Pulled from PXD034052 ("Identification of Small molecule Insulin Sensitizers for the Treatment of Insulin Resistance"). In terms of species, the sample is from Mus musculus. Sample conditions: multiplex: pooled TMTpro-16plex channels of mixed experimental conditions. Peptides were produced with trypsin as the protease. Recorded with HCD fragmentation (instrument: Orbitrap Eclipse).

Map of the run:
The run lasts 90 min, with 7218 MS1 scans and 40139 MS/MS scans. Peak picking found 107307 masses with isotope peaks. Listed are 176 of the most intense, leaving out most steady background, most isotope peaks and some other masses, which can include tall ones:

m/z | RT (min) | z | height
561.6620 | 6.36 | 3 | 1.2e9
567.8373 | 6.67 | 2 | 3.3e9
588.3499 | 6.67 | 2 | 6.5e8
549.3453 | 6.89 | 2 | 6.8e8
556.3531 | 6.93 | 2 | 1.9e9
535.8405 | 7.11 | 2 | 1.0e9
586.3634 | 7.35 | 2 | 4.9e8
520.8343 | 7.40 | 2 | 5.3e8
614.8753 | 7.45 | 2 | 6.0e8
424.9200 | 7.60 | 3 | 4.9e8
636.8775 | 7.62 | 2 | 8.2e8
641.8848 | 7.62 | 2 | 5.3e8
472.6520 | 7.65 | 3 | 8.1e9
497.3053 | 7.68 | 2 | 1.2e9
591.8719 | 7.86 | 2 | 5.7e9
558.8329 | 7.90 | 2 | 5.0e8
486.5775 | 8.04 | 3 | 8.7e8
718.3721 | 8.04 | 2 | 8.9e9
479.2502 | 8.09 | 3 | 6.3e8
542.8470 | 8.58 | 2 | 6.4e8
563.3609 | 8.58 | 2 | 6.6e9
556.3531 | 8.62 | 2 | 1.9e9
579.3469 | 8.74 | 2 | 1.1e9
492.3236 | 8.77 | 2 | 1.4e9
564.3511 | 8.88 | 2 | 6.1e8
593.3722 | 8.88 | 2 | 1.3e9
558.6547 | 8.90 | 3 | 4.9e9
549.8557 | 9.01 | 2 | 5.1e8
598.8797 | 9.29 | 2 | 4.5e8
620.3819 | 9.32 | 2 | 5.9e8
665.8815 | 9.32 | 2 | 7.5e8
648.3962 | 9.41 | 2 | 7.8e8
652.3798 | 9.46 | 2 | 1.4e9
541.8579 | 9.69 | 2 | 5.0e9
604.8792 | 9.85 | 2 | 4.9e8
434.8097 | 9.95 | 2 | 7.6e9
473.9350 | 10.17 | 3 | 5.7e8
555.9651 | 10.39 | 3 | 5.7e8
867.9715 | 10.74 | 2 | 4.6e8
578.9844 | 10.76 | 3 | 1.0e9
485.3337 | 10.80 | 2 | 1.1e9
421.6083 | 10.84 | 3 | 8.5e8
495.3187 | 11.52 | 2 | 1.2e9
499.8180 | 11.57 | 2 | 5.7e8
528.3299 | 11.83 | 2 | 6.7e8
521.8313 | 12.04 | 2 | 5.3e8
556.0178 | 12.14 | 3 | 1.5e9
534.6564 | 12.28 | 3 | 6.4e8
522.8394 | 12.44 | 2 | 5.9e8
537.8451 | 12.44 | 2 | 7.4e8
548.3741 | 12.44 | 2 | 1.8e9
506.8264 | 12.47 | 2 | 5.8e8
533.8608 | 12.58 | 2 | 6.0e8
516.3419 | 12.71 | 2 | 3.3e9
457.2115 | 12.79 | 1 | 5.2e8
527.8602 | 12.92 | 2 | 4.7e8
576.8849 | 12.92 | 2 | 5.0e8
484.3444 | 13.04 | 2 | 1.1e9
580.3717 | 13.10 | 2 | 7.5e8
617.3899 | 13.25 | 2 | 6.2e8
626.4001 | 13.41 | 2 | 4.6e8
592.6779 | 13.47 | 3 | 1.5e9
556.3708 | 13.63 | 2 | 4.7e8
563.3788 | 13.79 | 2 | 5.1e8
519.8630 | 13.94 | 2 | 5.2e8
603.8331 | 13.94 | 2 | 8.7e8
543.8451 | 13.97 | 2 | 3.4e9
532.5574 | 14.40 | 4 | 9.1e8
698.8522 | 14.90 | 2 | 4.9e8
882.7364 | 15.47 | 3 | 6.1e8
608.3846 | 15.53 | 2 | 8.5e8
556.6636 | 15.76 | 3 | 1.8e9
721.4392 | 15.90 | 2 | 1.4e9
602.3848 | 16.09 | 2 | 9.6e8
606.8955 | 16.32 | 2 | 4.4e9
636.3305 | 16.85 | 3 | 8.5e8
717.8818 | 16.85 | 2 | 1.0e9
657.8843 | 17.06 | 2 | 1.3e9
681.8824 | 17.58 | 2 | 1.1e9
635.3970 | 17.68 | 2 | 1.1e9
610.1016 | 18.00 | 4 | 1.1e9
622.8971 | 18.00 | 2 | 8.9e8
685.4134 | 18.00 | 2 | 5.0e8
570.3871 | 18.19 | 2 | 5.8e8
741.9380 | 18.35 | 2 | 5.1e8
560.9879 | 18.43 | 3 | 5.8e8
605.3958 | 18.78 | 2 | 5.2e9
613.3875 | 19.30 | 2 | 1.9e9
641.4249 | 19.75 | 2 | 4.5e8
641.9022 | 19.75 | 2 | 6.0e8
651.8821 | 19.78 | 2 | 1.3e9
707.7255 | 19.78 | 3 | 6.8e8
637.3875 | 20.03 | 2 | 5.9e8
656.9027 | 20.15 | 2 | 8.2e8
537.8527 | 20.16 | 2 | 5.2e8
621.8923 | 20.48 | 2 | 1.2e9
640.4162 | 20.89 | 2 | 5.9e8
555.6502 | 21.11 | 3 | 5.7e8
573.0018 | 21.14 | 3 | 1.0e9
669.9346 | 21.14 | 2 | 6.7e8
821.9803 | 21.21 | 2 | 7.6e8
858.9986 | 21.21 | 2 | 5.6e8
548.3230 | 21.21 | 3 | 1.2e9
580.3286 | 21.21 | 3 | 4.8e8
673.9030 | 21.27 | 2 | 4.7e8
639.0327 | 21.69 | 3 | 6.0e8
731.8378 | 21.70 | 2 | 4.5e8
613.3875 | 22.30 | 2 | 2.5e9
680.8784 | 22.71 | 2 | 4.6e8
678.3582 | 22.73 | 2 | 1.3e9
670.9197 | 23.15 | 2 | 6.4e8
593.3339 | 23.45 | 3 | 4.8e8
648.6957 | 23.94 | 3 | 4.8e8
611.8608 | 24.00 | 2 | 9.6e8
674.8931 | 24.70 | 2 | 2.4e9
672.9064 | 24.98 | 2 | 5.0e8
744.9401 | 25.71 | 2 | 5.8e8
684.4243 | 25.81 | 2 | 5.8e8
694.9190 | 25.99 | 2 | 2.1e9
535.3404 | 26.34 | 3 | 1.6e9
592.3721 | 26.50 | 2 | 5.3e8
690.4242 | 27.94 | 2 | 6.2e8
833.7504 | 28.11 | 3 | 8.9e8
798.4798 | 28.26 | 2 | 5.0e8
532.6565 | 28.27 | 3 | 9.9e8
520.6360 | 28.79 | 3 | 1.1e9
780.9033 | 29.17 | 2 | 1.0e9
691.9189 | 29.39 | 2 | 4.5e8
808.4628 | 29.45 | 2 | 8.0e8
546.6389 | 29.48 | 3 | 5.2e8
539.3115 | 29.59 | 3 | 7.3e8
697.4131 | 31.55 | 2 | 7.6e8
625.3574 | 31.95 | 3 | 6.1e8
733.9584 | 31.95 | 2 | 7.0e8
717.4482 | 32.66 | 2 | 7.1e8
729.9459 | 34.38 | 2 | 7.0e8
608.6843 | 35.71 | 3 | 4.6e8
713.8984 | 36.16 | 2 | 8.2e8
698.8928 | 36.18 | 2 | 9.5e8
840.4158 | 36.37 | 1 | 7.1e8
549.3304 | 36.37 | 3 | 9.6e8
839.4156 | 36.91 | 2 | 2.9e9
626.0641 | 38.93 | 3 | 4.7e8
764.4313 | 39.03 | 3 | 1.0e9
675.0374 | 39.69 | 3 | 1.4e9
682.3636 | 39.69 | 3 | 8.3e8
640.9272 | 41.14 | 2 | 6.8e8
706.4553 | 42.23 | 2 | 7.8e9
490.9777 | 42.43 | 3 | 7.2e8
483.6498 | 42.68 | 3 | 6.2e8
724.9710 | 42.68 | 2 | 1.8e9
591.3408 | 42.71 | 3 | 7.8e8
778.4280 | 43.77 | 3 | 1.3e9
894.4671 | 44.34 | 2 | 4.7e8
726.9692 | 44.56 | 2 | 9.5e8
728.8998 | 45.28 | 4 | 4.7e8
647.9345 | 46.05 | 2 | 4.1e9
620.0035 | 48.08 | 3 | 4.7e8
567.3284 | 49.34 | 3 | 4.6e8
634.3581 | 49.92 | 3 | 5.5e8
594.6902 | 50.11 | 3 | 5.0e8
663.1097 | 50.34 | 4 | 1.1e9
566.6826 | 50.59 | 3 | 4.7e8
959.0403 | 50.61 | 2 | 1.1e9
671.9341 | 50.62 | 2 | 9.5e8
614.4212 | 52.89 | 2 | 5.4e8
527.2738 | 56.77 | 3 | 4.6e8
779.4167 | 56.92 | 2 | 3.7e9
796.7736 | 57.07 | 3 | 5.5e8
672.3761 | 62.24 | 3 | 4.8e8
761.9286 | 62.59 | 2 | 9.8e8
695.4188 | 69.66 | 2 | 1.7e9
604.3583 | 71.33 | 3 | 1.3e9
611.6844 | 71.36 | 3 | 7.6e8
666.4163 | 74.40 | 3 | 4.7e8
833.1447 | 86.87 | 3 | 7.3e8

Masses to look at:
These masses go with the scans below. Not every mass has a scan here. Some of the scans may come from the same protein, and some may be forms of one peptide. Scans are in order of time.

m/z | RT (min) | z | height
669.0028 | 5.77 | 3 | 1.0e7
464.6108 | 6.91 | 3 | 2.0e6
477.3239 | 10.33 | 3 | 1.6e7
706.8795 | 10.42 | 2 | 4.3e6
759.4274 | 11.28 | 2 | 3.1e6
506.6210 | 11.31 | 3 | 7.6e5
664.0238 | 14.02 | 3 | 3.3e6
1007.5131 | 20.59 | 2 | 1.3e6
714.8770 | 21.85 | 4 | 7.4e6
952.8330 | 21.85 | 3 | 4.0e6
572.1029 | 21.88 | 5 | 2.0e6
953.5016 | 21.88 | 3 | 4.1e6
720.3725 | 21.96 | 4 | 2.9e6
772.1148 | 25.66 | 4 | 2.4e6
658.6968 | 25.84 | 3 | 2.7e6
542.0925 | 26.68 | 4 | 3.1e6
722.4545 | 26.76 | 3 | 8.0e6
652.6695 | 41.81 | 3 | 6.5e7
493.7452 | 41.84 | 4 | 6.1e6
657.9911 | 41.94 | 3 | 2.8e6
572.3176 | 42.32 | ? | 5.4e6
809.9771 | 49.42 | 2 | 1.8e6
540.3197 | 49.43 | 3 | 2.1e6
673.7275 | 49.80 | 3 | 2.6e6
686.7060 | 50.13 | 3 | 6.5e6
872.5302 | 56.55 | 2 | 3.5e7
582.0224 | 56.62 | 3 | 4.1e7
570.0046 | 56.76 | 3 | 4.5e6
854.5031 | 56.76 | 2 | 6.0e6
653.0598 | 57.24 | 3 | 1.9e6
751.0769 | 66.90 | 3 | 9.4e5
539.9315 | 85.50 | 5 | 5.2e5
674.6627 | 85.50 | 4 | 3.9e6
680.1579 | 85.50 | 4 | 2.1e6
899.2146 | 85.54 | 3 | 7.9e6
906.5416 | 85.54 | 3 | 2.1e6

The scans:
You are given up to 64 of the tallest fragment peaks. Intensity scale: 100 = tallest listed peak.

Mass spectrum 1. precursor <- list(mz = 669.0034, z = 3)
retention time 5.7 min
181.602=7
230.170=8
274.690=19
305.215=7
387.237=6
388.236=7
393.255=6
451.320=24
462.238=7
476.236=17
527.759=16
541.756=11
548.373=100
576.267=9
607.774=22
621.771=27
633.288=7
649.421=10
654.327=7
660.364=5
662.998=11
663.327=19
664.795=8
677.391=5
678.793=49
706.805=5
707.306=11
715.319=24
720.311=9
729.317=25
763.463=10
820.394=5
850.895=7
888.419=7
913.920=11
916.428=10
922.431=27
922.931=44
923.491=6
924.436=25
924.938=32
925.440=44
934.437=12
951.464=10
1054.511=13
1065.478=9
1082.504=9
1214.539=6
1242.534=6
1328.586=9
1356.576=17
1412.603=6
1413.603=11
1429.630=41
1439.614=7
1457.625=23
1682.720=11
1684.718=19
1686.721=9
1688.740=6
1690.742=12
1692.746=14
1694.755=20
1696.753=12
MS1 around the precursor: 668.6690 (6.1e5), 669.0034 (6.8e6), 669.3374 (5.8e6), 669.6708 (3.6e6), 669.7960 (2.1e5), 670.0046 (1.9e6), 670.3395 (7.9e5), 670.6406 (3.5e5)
Possible identities: {"[+304.2071]-RSEC[+57.0215]NMC[+57.0215]NTPK[+304.2071]": 0.99}
Source protein: Zinc finger Ran-binding domain-containing protein 2 (Zranb2, Q9R020)
Explained peaks: 451.320 is y1; 548.373 is y2; 274.690 is y2²⁺; 649.421 is y3; 763.463 is y4; 923.491 is y5; 677.391 is b3; 951.464 is b5; 476.236 is b5²⁺; 1082.504 is b6; 541.756 is b6²⁺; 1242.534 is b7; 621.771 is b7²⁺; 1356.576 is b8; 678.793 is b8²⁺; 1457.625 is b9; 729.317 is b9²⁺; 660.364 is b3-NH3; 820.394 is b4-NH3; 934.437 is b5-NH3; 1065.478 is b6-NH3; 1439.614 is b9-H2O; 720.311 is b9-H2O²⁺; 1054.511 is a6; 1214.539 is a7; 1328.586 is a8; 1429.630 is a9; 662.998 is prec-H2O³⁺; 663.327 is prec-NH3³⁺; 305.215 is intact tag

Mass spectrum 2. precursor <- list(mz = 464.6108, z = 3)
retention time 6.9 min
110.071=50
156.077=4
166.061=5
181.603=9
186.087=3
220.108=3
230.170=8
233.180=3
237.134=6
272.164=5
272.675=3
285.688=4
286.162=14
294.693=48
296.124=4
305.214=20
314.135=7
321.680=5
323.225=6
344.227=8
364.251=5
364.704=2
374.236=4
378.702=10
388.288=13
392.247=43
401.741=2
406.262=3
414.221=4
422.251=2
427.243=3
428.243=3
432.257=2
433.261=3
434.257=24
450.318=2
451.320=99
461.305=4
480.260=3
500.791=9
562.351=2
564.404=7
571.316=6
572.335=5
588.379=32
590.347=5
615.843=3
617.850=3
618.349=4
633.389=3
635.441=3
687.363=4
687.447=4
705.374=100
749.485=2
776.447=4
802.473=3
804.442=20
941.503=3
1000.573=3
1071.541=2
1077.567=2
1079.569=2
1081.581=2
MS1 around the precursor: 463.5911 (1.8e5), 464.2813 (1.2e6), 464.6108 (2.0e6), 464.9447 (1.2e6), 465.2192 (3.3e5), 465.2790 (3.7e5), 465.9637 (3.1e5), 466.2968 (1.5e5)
Possible identities: {"[+304.2071]-SPTDVHK[+304.2071]": 0.98}
Source protein: Phostensin (Ppp1r18, Q8BQ30) (or a close relative)
Explained peaks: 451.320 is y1; 588.379 is y2; 294.693 is y2²⁺; 687.447 is y3; 344.227 is y3²⁺; 802.473 is y4; 401.741 is y4²⁺; 1000.573 is y6; 500.791 is y6²⁺; 392.247 is b1; 590.347 is b3; 705.374 is b4; 804.442 is b5; 941.503 is b6; 572.335 is b3-H2O; 687.363 is b4-H2O; 364.251 is a1; 461.305 is a2; 562.351 is a3; 776.447 is a5; 237.134 is VH internal; 296.124 is PTD-H2O internal; 314.135 is PTD internal; 110.071 is Imm-H; 305.214 is intact tag

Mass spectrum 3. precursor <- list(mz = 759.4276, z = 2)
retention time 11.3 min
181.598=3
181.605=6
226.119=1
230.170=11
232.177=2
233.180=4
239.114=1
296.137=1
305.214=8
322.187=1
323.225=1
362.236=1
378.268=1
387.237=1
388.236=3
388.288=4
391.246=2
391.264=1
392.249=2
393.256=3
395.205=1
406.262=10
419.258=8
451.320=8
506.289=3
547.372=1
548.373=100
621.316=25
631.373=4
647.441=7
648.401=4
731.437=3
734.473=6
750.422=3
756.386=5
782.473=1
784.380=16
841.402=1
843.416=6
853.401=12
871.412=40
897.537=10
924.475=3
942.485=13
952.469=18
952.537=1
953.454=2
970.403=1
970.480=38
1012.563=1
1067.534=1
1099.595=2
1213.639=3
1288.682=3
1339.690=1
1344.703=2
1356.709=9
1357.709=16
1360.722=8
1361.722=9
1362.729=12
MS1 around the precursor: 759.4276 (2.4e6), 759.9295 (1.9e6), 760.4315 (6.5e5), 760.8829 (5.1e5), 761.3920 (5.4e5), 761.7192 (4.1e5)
Possible identities: {"[+304.2071]-NSDYSVPK[+304.2071]": 0.99}
Source protein: Phospholipid-transporting ATPase 11C (Atp11c, Q9QZW0)
Explained peaks: 451.320 is y1; 548.373 is y2; 647.441 is y3; 734.473 is y4; 897.537 is y5; 1012.563 is y6; 1099.595 is y7; 419.258 is b1; 506.289 is b2; 621.316 is b3; 784.380 is b4; 871.412 is b5; 970.480 is b6; 1067.534 is b7; 853.401 is b5-H2O; 952.469 is b6-H2O; 953.454 is b6-NH3; 391.264 is a1; 756.386 is a4; 843.416 is a5; 942.485 is a6; 750.422 is prec-H2O²⁺; 305.214 is intact tag

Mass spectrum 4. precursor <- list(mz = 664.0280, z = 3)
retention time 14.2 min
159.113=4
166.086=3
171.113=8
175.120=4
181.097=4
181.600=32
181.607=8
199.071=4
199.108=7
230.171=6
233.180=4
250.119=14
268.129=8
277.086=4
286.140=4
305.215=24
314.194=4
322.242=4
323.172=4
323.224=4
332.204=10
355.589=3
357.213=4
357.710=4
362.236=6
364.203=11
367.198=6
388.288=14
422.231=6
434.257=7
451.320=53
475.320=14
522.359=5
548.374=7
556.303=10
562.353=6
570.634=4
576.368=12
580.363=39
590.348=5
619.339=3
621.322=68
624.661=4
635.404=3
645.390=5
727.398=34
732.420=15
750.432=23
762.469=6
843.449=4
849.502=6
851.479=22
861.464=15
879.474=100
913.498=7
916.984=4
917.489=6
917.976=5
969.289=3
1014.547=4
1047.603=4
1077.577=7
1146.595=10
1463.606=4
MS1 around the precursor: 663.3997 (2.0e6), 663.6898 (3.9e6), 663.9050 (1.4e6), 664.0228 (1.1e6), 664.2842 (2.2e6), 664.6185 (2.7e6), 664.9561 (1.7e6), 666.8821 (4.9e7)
Possible identities: {"[+304.2071]-GLTSSEPTSVM[+15.9949]EK[+304.2071]": 0.99}
Source protein: Collagen alpha-1(XII) chain (Col12a1, Q60847)
Explained peaks: 451.320 is y1; 580.363 is y2; 727.398 is y3; 364.203 is y3²⁺; 913.498 is y5; 1014.547 is y6; 556.303 is y7²⁺; 362.236 is b1; 475.320 is b2; 576.368 is b3; 750.432 is b5; 879.474 is b6; 1077.577 is b8; 562.353 is y2-H2O; 332.204 is y3-CH4SO²⁺; 762.469 is y4-CH4SO; 849.502 is y5-CH4SO; 1047.603 is y7-CH4SO; 645.390 is b4-H2O; 732.420 is b5-H2O; 861.464 is b6-H2O; 1146.595 is b9-H2O; 548.374 is a3; 851.479 is a6; 171.113 is PT-CO internal; 181.097 is PT-H2O internal; 199.108 is PT internal; 268.129 is PTS-H2O internal; 277.086 is M[+15.9949]E internal; 286.140 is PTS internal; 305.215 is intact tag

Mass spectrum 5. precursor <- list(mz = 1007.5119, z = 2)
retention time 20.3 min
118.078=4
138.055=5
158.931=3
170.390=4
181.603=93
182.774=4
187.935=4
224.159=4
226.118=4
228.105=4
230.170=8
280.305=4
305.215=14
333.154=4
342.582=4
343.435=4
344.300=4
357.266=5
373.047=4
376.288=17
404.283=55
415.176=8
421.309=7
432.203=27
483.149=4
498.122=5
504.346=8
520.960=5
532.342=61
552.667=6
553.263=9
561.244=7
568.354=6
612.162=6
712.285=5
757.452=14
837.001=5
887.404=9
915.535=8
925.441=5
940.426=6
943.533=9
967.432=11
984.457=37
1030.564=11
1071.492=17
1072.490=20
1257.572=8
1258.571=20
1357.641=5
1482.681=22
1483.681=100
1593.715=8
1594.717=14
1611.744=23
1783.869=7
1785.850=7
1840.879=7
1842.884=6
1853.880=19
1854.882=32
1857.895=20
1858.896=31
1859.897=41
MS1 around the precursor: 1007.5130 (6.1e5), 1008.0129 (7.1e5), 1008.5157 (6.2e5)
Possible identities: {"[+304.2071]-VQPQWSPPAGTEPC[+57.0215]R": 0.99}
Source protein: Cysteine--tRNA ligase, cytoplasmic (Cars1, Q9ER72)
Explained peaks: 432.203 is y3; 561.244 is y4; 887.404 is y8; 984.457 is y9; 1071.492 is y10; 1257.572 is y11; 1482.681 is y13; 404.283 is b1; 532.342 is b2; 757.452 is b4; 943.533 is b5; 1030.564 is b6; 415.176 is y3-NH3; 967.432 is y9-NH3; 1593.715 is y14-NH3; 376.288 is a1; 504.346 is a2; 915.535 is a5; 226.118 is PAG internal; 553.263 is PPAGTE internal; 305.215 is intact tag; 1072.490 is y10 isotope; 1594.717 is y14-NH3 isotope

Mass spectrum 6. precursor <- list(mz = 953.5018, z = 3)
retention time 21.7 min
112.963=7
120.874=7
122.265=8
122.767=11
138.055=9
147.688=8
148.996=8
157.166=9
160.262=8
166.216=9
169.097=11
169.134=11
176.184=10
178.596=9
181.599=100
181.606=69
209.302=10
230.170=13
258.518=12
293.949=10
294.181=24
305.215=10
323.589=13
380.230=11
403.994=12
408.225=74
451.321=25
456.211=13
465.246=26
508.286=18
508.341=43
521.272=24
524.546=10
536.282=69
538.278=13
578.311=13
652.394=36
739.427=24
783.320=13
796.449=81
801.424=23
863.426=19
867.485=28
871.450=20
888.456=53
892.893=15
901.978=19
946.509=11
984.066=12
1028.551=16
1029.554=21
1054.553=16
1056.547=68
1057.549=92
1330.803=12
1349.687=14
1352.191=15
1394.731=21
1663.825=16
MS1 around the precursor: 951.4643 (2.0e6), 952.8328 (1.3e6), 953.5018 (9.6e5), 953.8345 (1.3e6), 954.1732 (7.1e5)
Possible identities: {"[+304.2071]-C[+57.0215]APPASPAPPVNPATADAAGSGSGK[+304.2071] with an M+2 precursor": 0.90}
Source protein: Phostensin (Ppp1r18, Q8BQ30)
Explained peaks: 451.321 is y1; 508.341 is y2; 652.394 is y4; 739.427 is y5; 796.449 is y6; 867.485 is y7; 465.246 is b1; 536.282 is b2; 801.424 is b5; 888.456 is b6; 1056.547 is b8; 508.286 is a2; 1028.551 is a8; 294.181 is PPV internal; 408.225 is PPVN internal; 456.211 is PATAD internal; 521.272 is PPASPA internal; 305.215 is intact tag; 1029.554 is a8 isotope; 1057.549 is b8 isotope

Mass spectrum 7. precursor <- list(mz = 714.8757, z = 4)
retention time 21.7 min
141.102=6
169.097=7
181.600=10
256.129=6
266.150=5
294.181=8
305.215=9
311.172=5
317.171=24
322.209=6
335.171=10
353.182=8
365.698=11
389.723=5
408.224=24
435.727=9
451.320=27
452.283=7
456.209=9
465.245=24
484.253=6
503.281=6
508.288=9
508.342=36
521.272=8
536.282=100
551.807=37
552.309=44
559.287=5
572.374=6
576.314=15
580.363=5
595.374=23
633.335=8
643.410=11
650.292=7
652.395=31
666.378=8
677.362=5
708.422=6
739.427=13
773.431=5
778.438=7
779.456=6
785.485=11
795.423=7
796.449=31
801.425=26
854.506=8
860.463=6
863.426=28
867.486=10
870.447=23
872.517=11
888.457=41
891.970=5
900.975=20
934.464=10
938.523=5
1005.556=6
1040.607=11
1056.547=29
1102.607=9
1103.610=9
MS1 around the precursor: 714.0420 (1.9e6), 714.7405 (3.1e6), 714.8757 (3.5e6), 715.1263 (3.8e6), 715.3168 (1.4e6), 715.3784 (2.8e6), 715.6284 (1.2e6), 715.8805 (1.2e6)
Possible identities: {"[+304.2071]-C[+57.0215]APPASPAPPVNPATADAAGSGSGK[+304.2071]": 0.99}
Source protein: Phostensin (Ppp1r18, Q8BQ30)
Explained peaks: 451.320 is y1; 508.342 is y2; 595.374 is y3; 652.395 is y4; 739.427 is y5; 796.449 is y6; 867.486 is y7; 938.523 is y8; 900.975 is y17²⁺; 465.245 is b1; 536.282 is b2; 633.335 is b3; 801.425 is b5; 888.457 is b6; 1056.547 is b8; 778.438 is y6-H2O; 389.723 is y6-H2O²⁺; 891.970 is y17-H2O²⁺; 870.447 is b6-H2O; 508.288 is a2; 773.431 is a5; 860.463 is a6; 141.102 is AP-CO internal; 169.097 is AP internal; 256.129 is PAS internal; 266.150 is APP internal; 294.181 is PPV internal; 311.172 is PVN internal; 353.182 is PPAS internal; 408.224 is PPVN internal; 456.209 is PATAD internal; 521.272 is PPASPA internal; 576.314 is PAPPVN internal; 305.215 is intact tag

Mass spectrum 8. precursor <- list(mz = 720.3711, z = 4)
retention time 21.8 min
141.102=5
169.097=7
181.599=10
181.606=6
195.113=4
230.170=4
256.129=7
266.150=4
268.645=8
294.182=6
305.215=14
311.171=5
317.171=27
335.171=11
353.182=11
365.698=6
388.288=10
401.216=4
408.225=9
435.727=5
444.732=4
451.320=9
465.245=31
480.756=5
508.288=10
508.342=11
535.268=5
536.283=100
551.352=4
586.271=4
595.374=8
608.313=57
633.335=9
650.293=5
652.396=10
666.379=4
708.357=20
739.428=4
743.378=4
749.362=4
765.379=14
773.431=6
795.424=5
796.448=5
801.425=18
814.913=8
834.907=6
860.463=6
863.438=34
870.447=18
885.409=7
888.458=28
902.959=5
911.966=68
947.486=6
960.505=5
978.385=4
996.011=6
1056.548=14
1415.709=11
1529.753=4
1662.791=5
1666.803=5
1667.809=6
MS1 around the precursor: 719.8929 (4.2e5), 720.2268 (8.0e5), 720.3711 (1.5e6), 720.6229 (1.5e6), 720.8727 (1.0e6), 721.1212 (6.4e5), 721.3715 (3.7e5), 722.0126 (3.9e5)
Possible identities: unidentified

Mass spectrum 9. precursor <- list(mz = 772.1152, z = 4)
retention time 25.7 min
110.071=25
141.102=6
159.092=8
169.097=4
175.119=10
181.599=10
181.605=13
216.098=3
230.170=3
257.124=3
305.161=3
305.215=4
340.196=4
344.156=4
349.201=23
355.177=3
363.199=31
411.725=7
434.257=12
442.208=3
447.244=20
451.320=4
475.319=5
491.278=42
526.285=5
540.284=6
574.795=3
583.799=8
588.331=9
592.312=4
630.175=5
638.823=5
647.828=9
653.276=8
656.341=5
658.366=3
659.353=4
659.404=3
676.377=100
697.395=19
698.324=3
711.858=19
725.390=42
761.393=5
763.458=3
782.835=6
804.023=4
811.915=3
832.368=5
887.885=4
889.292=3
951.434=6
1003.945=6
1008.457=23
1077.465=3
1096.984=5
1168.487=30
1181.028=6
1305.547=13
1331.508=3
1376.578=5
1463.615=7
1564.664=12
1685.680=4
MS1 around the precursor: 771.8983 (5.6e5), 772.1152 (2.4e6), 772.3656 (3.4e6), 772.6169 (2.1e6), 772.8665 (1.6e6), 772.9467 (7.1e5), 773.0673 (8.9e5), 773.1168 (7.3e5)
Possible identities: {"[+304.2071]-EGPHPAWSQQVTSAHC[+57.0215]GC[+57.0215]DPSGLFR": 0.99}
Source protein: Tensin-1 (Tns1, E9Q0S6)
Explained peaks: 175.119 is y1; 676.377 is y6; 951.434 is y8; 1008.457 is y9; 1168.487 is y10; 1305.547 is y11; 653.276 is y11²⁺; 1376.578 is y12; 1463.615 is y13; 1564.664 is y14; 782.835 is y14²⁺; 832.368 is y15²⁺; 1003.945 is y18²⁺; 1096.984 is y19²⁺; 1181.028 is y21²⁺; 434.257 is b1; 491.278 is b2; 588.331 is b3; 725.390 is b4; 363.199 is b4²⁺; 411.725 is b5²⁺; 447.244 is b6²⁺; 540.284 is b7²⁺; 583.799 is b8²⁺; 647.828 is b9²⁺; 711.858 is b10²⁺; 761.393 is b11²⁺; 811.915 is b12²⁺; 804.023 is b19³⁺; 305.161 is y2-NH3; 658.366 is y6-H2O; 659.353 is y6-NH3; 887.885 is y16-NH3²⁺; 574.795 is b8-H2O²⁺; 638.823 is b9-H2O²⁺; 697.395 is a4; 141.102 is PA-CO internal; 169.097 is PA internal; 216.098 is SQ internal; 257.124 is QQ internal; 344.156 is SQQ internal; 355.177 is PAW internal; 442.208 is PAWS internal; 698.324 is PAWSQQ internal; 110.071 is Imm-H; 159.092 is Imm-W; 305.215 is intact tag

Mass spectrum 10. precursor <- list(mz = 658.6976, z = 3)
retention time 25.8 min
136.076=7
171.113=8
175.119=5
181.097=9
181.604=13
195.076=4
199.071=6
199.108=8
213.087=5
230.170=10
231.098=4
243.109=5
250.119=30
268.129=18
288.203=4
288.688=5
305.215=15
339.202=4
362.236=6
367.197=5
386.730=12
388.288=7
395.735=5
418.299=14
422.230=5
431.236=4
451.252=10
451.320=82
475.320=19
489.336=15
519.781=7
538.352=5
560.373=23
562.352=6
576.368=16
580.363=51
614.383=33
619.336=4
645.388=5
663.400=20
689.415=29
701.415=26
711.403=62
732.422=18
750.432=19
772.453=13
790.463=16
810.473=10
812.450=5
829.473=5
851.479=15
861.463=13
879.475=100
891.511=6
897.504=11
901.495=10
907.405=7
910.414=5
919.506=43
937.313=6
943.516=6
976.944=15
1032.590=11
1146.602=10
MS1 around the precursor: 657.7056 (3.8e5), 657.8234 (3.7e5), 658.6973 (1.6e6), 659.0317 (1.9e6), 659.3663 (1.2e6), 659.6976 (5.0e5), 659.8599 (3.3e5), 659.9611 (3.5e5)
Against scan 4, the neutral mass is about 15.99 Da lighter. The peaks in common include that scan's b1, b2, b3, b5, b6, y1 and y2. Moved by the same mass: that scan's y3 to 711.403, y5 to 897.504.
Possible identities: {"[+304.2071]-GLTSSEPTSVMEK[+304.2071]": 0.99}
Source protein: Collagen alpha-1(XII) chain (Col12a1, Q60847)
Explained peaks: 451.320 is y1; 580.363 is y2; 711.403 is y3; 810.473 is y4; 897.504 is y5; 362.236 is b1; 475.320 is b2; 576.368 is b3; 663.400 is b4; 750.432 is b5; 879.475 is b6; 562.352 is y2-H2O; 645.388 is b4-H2O; 732.422 is b5-H2O; 861.463 is b6-H2O; 1146.602 is b9-H2O; 851.479 is a6; 171.113 is PT-CO internal; 181.097 is PT-H2O internal; 199.108 is PT internal; 305.215 is intact tag

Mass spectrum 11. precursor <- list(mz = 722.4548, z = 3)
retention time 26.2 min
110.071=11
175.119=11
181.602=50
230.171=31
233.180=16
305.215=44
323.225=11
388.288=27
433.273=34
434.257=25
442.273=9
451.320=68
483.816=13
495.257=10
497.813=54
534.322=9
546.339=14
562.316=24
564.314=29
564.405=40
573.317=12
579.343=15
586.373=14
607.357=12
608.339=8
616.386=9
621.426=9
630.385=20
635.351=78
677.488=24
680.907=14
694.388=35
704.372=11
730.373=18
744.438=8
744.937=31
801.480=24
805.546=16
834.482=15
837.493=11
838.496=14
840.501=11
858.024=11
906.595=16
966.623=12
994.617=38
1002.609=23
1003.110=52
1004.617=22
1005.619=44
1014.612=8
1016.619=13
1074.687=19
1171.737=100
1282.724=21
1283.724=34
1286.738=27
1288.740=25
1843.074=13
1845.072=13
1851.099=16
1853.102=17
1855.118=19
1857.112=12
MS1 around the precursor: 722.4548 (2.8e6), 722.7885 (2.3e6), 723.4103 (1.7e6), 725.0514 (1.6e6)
Possible identities: {"[+304.2071]-EQK[+304.2071]PPATQLLK[+304.2071]": 0.99}
Source protein: Cysteine--tRNA ligase, cytoplasmic (Cars1, Q9ER72)
Explained peaks: 451.320 is y1; 564.405 is y2; 677.488 is y3; 805.546 is y4; 906.595 is y5; 1074.687 is y7; 1171.737 is y8; 586.373 is y8²⁺; 434.257 is b1; 562.316 is b2; 994.617 is b3; 497.813 is b3²⁺; 546.339 is b4²⁺; 630.385 is b6²⁺; 680.907 is b7²⁺; 744.937 is b8²⁺; 801.480 is b9²⁺; 858.024 is b10²⁺; 534.322 is a2; 966.623 is a3; 495.257 is PPATQ internal; 608.339 is PPATQL internal; 305.215 is intact tag

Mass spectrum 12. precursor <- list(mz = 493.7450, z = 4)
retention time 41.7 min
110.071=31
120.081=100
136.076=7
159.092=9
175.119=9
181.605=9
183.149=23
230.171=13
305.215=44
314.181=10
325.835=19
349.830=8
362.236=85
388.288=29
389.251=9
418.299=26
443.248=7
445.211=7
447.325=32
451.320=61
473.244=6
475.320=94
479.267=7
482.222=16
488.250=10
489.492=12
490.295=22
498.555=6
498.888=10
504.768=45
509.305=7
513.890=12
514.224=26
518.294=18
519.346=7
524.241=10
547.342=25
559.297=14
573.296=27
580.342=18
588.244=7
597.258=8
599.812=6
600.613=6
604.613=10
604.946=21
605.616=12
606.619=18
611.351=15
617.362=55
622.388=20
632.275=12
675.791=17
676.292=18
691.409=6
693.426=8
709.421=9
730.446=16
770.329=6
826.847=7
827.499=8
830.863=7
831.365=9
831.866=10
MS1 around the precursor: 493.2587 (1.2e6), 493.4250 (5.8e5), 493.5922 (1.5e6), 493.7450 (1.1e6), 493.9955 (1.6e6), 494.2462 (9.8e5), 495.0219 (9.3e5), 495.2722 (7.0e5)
Possible identities: {"[+304.2071]-GLFSANDWQC[+57.0215]K[+304.2071] plus a calcium ion in place of two protons (+37.947 Da), site not determined": 0.90}
Source protein: Zinc finger Ran-binding domain-containing protein 2 (Zranb2, Q9R020)
Explained peaks: 451.320 is y1; 611.351 is y2; 632.275 is y7²⁺; 675.791 is y8²⁺; 362.236 is b1; 475.320 is b2; 622.388 is b3; 709.421 is b4; 588.244 is y6-NH3²⁺; 691.409 is b4-H2O; 447.325 is a2; 489.492 is prec-NH3⁴⁺; 120.081 is Imm-F; 159.092 is Imm-W; 305.215 is intact tag; 676.292 is y8²⁺ isotope

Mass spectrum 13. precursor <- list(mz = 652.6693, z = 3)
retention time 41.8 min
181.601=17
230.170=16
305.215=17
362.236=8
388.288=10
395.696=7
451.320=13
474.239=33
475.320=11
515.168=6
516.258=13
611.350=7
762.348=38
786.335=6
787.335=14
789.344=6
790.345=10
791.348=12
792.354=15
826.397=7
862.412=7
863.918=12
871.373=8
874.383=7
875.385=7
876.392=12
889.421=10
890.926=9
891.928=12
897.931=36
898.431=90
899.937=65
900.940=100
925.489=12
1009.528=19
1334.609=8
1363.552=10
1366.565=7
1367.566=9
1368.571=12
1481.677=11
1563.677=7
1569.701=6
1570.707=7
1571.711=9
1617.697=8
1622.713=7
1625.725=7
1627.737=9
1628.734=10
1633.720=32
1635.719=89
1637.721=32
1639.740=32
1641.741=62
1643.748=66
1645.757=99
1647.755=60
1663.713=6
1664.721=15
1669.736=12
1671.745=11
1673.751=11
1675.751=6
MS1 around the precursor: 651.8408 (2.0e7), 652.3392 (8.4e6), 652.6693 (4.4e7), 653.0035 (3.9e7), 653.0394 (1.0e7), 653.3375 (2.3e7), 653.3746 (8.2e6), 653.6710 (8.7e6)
Possible identities: {"[+304.2071]-GLFSANDWQC[+57.0215]K[+304.2071] plus a sodium ion in place of a proton (+21.982 Da), site not determined": 0.40, "something unlisted": 0.60}
Source protein: Zinc finger Ran-binding domain-containing protein 2 (Zranb2, Q9R020), if the peptide is right
Explained peaks: 451.320 is y1; 611.350 is y2; 925.489 is y4; 1334.609 is y8; 1481.677 is y9; 362.236 is b1; 475.320 is b2; 305.215 is intact tag

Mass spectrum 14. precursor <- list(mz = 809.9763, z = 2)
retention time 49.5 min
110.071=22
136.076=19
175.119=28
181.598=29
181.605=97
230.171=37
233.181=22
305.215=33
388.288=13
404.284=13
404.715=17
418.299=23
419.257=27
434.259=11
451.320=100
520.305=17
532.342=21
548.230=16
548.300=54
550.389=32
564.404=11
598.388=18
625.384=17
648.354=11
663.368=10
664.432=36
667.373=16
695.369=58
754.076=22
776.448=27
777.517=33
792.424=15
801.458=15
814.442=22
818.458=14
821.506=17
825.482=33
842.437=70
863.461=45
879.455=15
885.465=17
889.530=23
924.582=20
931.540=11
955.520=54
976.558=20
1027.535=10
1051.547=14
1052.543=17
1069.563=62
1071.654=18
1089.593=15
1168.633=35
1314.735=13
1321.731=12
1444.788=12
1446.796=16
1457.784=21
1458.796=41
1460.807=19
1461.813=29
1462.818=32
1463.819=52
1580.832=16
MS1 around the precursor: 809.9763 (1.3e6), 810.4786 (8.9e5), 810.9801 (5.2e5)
Possible identities: {"[+304.2071]-NEFFLNVK[+304.2071]": 0.99}
Source protein: Cysteine--tRNA ligase, cytoplasmic (Cars1, Q9ER72)
Explained peaks: 451.320 is y1; 550.389 is y2; 664.432 is y3; 777.517 is y4; 924.582 is y5; 1071.654 is y6; 419.257 is b1; 548.300 is b2; 695.369 is b3; 842.437 is b4; 955.520 is b5; 1069.563 is b6; 1168.633 is b7; 1051.547 is b6-H2O; 1052.543 is b6-NH3; 520.305 is a2; 667.373 is a3; 814.442 is a4; 801.458 is prec-NH3²⁺; 305.215 is intact tag

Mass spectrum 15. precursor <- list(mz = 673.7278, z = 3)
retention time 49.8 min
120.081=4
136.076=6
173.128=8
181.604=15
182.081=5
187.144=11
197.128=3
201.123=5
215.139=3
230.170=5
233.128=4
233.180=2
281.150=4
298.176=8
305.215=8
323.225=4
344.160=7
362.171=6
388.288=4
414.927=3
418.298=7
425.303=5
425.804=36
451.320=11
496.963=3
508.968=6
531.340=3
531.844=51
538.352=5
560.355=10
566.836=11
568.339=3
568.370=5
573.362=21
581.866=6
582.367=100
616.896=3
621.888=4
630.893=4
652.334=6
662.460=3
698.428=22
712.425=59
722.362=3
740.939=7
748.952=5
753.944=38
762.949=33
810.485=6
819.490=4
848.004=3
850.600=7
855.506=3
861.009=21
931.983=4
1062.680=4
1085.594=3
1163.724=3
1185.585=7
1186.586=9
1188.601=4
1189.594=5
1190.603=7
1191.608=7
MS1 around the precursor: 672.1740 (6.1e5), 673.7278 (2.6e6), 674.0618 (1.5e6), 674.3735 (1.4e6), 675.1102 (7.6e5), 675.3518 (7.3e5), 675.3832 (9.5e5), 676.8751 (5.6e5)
Possible identities: {"[+304.2071]-LK[+304.2071]PDTPYTITVY": 0.99}
Source protein: Collagen alpha-1(XII) chain (Col12a1, Q60847)
Explained peaks: 182.081 is y1; 281.150 is y2; 418.298 is b1; 850.600 is b2; 425.804 is b2²⁺; 1062.680 is b4; 531.844 is b4²⁺; 1163.724 is b5; 582.367 is b5²⁺; 630.893 is b6²⁺; 712.425 is b7²⁺; 762.949 is b8²⁺; 819.490 is b9²⁺; 573.362 is b5-H2O²⁺; 621.888 is b6-H2O²⁺; 753.944 is b8-H2O²⁺; 810.485 is b9-H2O²⁺; 861.009 is b10-H2O²⁺; 173.128 is TV-CO internal; 187.144 is TI-CO internal; 197.128 is TI-H2O internal; 201.123 is TV internal; 215.139 is TI internal; 344.160 is TPY-H2O internal; 362.171 is TPY internal; 136.076 is Imm-Y; 305.215 is intact tag

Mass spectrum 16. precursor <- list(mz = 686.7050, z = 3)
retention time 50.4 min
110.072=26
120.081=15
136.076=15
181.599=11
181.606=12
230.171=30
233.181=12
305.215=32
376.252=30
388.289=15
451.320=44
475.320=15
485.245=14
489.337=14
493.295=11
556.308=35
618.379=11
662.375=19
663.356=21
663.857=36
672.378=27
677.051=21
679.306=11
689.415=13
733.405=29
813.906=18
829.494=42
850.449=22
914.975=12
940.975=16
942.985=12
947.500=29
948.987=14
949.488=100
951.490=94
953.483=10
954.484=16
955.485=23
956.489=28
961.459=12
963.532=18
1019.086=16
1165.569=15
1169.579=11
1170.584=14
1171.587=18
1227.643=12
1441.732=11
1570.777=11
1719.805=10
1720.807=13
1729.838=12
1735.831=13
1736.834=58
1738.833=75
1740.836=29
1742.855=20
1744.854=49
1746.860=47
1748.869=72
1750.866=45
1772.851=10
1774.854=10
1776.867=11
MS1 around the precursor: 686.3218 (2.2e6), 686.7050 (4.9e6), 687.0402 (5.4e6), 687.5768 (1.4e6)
Possible identities: not identified

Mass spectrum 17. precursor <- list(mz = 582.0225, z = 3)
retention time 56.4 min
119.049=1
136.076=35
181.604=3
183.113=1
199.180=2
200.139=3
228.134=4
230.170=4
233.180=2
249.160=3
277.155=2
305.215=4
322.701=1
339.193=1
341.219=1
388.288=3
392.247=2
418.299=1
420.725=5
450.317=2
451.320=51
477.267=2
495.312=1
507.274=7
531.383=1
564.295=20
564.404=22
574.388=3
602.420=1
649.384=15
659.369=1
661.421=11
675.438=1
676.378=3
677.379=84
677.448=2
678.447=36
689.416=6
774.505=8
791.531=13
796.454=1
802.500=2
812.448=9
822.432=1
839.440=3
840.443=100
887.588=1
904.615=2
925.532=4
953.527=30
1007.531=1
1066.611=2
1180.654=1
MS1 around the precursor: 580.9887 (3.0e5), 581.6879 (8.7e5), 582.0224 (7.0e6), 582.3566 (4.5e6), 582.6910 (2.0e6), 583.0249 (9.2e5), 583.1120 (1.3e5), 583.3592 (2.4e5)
Possible identities: {"[+304.2071]-SDGIYIINLK[+304.2071]": 0.99}
Source protein: Small ribosomal subunit protein uS2 (Rpsa, P14206)
Explained peaks: 451.320 is y1; 564.404 is y2; 678.447 is y3; 791.531 is y4; 904.615 is y5; 392.247 is b1; 507.274 is b2; 564.295 is b3; 677.379 is b4; 840.443 is b5; 953.527 is b6; 1066.611 is b7; 1180.654 is b8; 661.421 is y3-NH3; 774.505 is y4-NH3; 887.588 is y5-NH3; 659.369 is b4-H2O; 822.432 is b5-H2O; 649.384 is a4; 812.448 is a5; 925.532 is a6; 200.139 is IN-CO internal; 228.134 is IN internal; 249.160 is IY-CO internal; 277.155 is IY internal; 341.219 is IIN internal; 136.076 is Imm-Y; 305.215 is intact tag

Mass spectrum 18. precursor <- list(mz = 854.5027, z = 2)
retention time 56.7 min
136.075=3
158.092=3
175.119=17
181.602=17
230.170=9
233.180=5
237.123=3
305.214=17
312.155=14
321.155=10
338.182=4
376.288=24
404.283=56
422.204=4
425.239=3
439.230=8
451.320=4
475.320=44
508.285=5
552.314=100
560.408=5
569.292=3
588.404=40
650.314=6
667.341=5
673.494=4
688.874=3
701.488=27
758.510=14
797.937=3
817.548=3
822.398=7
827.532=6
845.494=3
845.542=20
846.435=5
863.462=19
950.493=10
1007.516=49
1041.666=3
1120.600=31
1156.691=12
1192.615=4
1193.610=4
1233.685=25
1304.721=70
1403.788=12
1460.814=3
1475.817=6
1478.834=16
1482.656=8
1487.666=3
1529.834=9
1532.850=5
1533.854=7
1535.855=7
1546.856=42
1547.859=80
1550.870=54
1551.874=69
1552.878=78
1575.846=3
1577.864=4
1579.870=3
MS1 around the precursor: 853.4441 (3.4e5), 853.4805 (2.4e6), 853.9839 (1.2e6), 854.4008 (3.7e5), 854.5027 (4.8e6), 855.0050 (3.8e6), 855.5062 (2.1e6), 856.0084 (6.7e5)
Possible identities: {"[+304.2071]-VALIGSPVDLTYR": 0.99}
Source protein: NADH-ubiquinone oxidoreductase 75 kDa subunit, mitochondrial (Ndufs1, Q91VD9)
Explained peaks: 175.119 is y1; 338.182 is y2; 439.230 is y3; 552.314 is y4; 667.341 is y5; 863.462 is y7; 950.493 is y8; 1007.516 is y9; 1120.600 is y10; 1233.685 is y11; 1304.721 is y12; 404.283 is b1; 475.320 is b2; 588.404 is b3; 701.488 is b4; 758.510 is b5; 845.542 is b6; 1041.666 is b8; 1156.691 is b9; 158.092 is y1-NH3; 321.155 is y2-NH3; 422.204 is y3-NH3; 650.314 is y5-NH3; 846.435 is y7-NH3; 827.532 is b6-H2O; 376.288 is a1; 560.408 is a3; 673.494 is a4; 817.548 is a6; 845.494 is prec-H2O²⁺; 312.155 is PVD internal; 425.239 is PVDL internal; 136.075 is Imm-Y; 305.214 is intact tag

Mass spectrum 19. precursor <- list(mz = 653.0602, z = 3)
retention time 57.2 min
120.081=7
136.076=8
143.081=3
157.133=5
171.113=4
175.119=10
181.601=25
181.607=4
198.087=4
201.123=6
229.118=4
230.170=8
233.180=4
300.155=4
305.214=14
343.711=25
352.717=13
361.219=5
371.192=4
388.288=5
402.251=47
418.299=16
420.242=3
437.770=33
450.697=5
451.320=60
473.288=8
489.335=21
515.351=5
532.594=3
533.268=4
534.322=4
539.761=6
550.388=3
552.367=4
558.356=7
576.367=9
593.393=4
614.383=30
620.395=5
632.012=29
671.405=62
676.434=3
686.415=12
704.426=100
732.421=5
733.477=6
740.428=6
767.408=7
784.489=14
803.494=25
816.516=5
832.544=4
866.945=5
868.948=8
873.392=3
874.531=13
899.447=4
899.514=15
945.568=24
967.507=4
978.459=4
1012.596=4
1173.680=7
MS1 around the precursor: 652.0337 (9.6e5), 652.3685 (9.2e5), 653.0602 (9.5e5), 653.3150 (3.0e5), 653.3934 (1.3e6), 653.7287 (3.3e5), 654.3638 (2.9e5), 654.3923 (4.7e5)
Possible identities: {"[+304.2071]-IASQVAALDLGYK[+304.2071]": 0.99}
Source protein: NADH-ubiquinone oxidoreductase 75 kDa subunit, mitochondrial (Ndufs1, Q91VD9)
Explained peaks: 451.320 is y1; 614.383 is y2; 671.405 is y3; 784.489 is y4; 899.514 is y5; 1012.596 is y6; 418.299 is b1; 489.335 is b2; 576.367 is b3; 704.426 is b4; 803.494 is b5; 874.531 is b6; 945.568 is b7; 1173.680 is b9; 558.356 is b3-H2O; 686.415 is b4-H2O; 676.434 is a4; 143.081 is AA internal; 171.113 is VA internal; 201.123 is LD-CO internal; 229.118 is LD internal; 300.155 is ALD internal; 371.192 is AALD internal; 136.076 is Imm-Y; 305.214 is intact tag

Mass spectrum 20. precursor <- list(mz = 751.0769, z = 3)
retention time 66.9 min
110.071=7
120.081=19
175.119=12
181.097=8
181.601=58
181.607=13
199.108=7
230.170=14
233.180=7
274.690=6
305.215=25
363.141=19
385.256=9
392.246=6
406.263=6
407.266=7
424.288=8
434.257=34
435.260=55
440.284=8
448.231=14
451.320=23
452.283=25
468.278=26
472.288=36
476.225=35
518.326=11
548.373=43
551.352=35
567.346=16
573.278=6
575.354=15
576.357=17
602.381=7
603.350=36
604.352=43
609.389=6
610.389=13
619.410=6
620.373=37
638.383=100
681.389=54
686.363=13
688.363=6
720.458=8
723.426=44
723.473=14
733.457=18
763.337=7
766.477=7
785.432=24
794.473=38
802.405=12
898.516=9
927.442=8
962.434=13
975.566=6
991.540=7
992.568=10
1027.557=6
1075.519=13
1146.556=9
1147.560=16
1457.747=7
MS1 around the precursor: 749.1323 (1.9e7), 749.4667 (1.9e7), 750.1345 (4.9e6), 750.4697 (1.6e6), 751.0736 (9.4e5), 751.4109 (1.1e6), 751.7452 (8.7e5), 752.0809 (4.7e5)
Possible identities: {"[+304.2071]-YVNLPTIALC[+57.0215]NTDSPLR": 0.99}
Source protein: Small ribosomal subunit protein uS2 (Rpsa, P14206)
Explained peaks: 175.119 is y1; 385.256 is y3; 472.288 is y4; 688.363 is y6; 802.405 is y7; 962.434 is y8; 1075.519 is y9; 1146.556 is y10; 1457.747 is y13; 468.278 is b1; 567.346 is b2; 681.389 is b3; 794.473 is b4; 992.568 is b6; 440.284 is a1; 766.477 is a4; 305.215 is intact tag

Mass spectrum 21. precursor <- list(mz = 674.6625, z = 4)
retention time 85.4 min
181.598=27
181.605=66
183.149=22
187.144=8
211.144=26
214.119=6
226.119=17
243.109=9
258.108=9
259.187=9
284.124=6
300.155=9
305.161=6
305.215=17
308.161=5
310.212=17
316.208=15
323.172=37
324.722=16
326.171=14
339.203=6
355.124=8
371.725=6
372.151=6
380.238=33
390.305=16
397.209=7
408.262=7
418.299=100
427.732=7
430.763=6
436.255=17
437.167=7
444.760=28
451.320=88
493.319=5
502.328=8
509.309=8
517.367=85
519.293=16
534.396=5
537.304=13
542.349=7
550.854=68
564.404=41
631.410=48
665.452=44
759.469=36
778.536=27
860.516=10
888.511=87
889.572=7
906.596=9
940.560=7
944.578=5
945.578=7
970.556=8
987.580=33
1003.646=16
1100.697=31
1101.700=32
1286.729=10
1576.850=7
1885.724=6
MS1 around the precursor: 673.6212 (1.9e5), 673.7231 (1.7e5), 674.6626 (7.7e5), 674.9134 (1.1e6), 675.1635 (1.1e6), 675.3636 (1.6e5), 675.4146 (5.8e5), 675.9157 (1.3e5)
Possible identities: {"[+304.2071]-LVNQEVLADPLVPPQLTIK[+304.2071]": 0.99}
Source protein: NADH-ubiquinone oxidoreductase 75 kDa subunit, mitochondrial (Ndufs1, Q91VD9)
Explained peaks: 451.320 is y1; 564.404 is y2; 665.452 is y3; 778.536 is y4; 906.596 is y5; 1003.646 is y6; 502.328 is y6²⁺; 1100.697 is y7; 550.854 is y7²⁺; 418.299 is b1; 517.367 is b2; 631.410 is b3; 759.469 is b4; 888.511 is b5; 987.580 is b6; 1286.729 is b9; 889.572 is y5-NH3; 493.319 is y6-H2O²⁺; 970.556 is b6-NH3; 390.305 is a1; 860.516 is a5; 183.149 is PL-CO internal; 211.144 is PL internal; 214.119 is VN internal; 226.119 is PQ internal; 243.109 is NQ internal; 258.108 is QE internal; 284.124 is ADP internal; 300.155 is LAD internal; 310.212 is PLV internal; 323.172 is PPQ internal; 326.171 is DPL internal; 339.203 is PQL internal; 372.151 is NQE internal; 397.209 is LADP internal; 436.255 is PPQL internal; 537.304 is PPQLT internal; 305.215 is intact tag; 1101.700 is y7 isotope

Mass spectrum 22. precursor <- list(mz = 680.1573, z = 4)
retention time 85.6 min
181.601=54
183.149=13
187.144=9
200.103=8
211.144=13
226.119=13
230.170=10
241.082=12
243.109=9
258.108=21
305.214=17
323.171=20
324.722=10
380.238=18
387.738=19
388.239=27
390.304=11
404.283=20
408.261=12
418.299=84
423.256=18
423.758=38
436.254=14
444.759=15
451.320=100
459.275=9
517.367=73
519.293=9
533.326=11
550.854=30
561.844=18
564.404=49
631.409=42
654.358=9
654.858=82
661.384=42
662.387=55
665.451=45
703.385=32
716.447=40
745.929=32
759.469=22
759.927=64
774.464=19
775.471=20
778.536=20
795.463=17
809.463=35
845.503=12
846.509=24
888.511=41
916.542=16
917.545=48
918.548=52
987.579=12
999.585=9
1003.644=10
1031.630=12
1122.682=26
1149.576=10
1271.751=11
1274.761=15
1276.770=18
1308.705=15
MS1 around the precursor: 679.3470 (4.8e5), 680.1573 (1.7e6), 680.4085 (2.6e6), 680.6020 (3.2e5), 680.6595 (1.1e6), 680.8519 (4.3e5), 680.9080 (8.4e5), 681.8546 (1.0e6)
Against scan 21, the neutral mass is about 21.98 Da heavier. Recurring here: that scan's b5, b6, y1, y2, y3, y4, y6 and y7²⁺. Moved by the same mass: scan 21's b9 to 1308.705.
Possible identities: {"[+304.2071]-LVNQEVLADPLVPPQLTIK[+304.2071] with a sodium ion in place of a proton (+21.982 Da); the site is not settled": 0.90}
Source protein: NADH-ubiquinone oxidoreductase 75 kDa subunit, mitochondrial (Ndufs1, Q91VD9)
Explained peaks: 451.320 is y1; 564.404 is y2; 665.451 is y3; 778.536 is y4; 1003.644 is y6; 550.854 is y7²⁺; 418.299 is b1; 517.367 is b2; 631.409 is b3; 759.469 is b4; 888.511 is b5; 987.579 is b6; 1308.705 is b9; 390.304 is a1; 323.171 is PPQ internal; 436.254 is PPQL internal; 305.214 is intact tag

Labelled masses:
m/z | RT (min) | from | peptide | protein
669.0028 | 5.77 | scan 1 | [+304.2071]-RSEC[+57.0215]NMC[+57.0215]NTPK[+304.2071] | Zranb2
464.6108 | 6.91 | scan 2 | [+304.2071]-SPTDVHK[+304.2071] | Ppp1r18 (or a close relative)
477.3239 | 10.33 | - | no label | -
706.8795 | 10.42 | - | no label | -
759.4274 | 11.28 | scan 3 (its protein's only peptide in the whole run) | [+304.2071]-NSDYSVPK[+304.2071] | Atp11c (rests on one peptide)
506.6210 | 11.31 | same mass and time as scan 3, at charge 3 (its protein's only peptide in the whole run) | [+304.2071]-NSDYSVPK[+304.2071] | Atp11c (rests on one peptide)
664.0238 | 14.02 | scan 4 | [+304.2071]-GLTSSEPTSVM[+15.9949]EK[+304.2071] | Col12a1
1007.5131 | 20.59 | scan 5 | [+304.2071]-VQPQWSPPAGTEPC[+57.0215]R | Cars1
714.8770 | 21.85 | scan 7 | [+304.2071]-C[+57.0215]APPASPAPPVNPATADAAGSGSGK[+304.2071] | Ppp1r18
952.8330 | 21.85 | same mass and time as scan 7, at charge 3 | [+304.2071]-C[+57.0215]APPASPAPPVNPATADAAGSGSGK[+304.2071] | Ppp1r18
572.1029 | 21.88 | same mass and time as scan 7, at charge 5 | [+304.2071]-C[+57.0215]APPASPAPPVNPATADAAGSGSGK[+304.2071] | Ppp1r18
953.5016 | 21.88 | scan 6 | [+304.2071]-C[+57.0215]APPASPAPPVNPATADAAGSGSGK[+304.2071] with an M+2 precursor | Ppp1r18
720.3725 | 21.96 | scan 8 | no label | -
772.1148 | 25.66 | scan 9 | [+304.2071]-EGPHPAWSQQVTSAHC[+57.0215]GC[+57.0215]DPSGLFR | Tns1
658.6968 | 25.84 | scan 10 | [+304.2071]-GLTSSEPTSVMEK[+304.2071] | Col12a1
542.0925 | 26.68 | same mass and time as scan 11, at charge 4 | [+304.2071]-EQK[+304.2071]PPATQLLK[+304.2071] | Cars1
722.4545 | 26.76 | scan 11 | [+304.2071]-EQK[+304.2071]PPATQLLK[+304.2071] | Cars1
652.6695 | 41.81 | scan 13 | [+304.2071]-GLFSANDWQC[+57.0215]K[+304.2071] with a sodium ion in place of a proton (+21.982 Da); the site is not settled (only a guess) | Zranb2, if the peptide is right
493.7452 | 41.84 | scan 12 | [+304.2071]-GLFSANDWQC[+57.0215]K[+304.2071] and a calcium ion in place of two protons (+37.947 Da), position not fixed by the fragments | Zranb2
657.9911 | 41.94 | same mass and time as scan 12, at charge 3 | [+304.2071]-GLFSANDWQC[+57.0215]K[+304.2071], carrying a calcium ion in place of two protons (+37.947 Da) at an undetermined site | Zranb2
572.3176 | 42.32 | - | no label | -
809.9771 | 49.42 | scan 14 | [+304.2071]-NEFFLNVK[+304.2071] | Cars1
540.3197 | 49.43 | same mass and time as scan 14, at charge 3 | [+304.2071]-NEFFLNVK[+304.2071] | Cars1
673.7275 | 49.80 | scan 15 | [+304.2071]-LK[+304.2071]PDTPYTITVY | Col12a1
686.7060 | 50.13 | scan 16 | no label | -
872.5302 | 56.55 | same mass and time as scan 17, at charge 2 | [+304.2071]-SDGIYIINLK[+304.2071] | Rpsa
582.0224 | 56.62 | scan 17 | [+304.2071]-SDGIYIINLK[+304.2071] | Rpsa
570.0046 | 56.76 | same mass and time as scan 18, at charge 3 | [+304.2071]-VALIGSPVDLTYR | Ndufs1
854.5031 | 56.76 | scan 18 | [+304.2071]-VALIGSPVDLTYR | Ndufs1
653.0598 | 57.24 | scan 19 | [+304.2071]-IASQVAALDLGYK[+304.2071] | Ndufs1
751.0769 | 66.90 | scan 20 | [+304.2071]-YVNLPTIALC[+57.0215]NTDSPLR | Rpsa
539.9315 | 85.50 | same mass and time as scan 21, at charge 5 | [+304.2071]-LVNQEVLADPLVPPQLTIK[+304.2071] | Ndufs1
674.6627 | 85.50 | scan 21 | [+304.2071]-LVNQEVLADPLVPPQLTIK[+304.2071] | Ndufs1
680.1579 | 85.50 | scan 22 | [+304.2071]-LVNQEVLADPLVPPQLTIK[+304.2071] with a sodium ion in place of a proton (+21.982 Da); the site is not settled | Ndufs1
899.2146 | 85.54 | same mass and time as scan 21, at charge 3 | [+304.2071]-LVNQEVLADPLVPPQLTIK[+304.2071] | Ndufs1
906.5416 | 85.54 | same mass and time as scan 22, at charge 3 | [+304.2071]-LVNQEVLADPLVPPQLTIK[+304.2071] with a sodium ion in place of a proton (+21.982 Da); the site is not settled | Ndufs1

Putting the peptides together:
- Scans 1 and 12: 2 peptides of Zinc finger Ran-binding domain-containing protein 2 (Zranb2, Q9R020). These scans cover residues 62-72 and 82-92 of its 330 residues. Scan 13 may belong here too.
- Scans 2, 6 and 7: 2 peptides of Phostensin (Ppp1r18, Q8BQ30). These scans cover residues 234-240 and 459-483 of its 594 residues. 1 of the peptides could also come from a close relative.
- Scans 4, 10 and 15: 2 peptides of Collagen alpha-1(XII) chain (Col12a1, Q60847). These scans cover residues 409-421 and 1815-1826 of its 3120 residues.
- Scans 5, 11 and 14: 3 peptides of Cysteine--tRNA ligase, cytoplasmic (Cars1, Q9ER72). These scans cover residues 97-111, 200-210 and 543-550 of its 831 residues.
- Scans 17 and 20: 2 peptides of Small ribosomal subunit protein uS2 (Rpsa, P14206). These scans cover residues 43-52 and 139-155 of its 295 residues.
- Scans 18, 19, 21 and 22: 3 peptides of NADH-ubiquinone oxidoreductase 75 kDa subunit, mitochondrial (Ndufs1, Q91VD9). These scans cover residues 429-441, 519-531 and 674-692 of its 727 residues.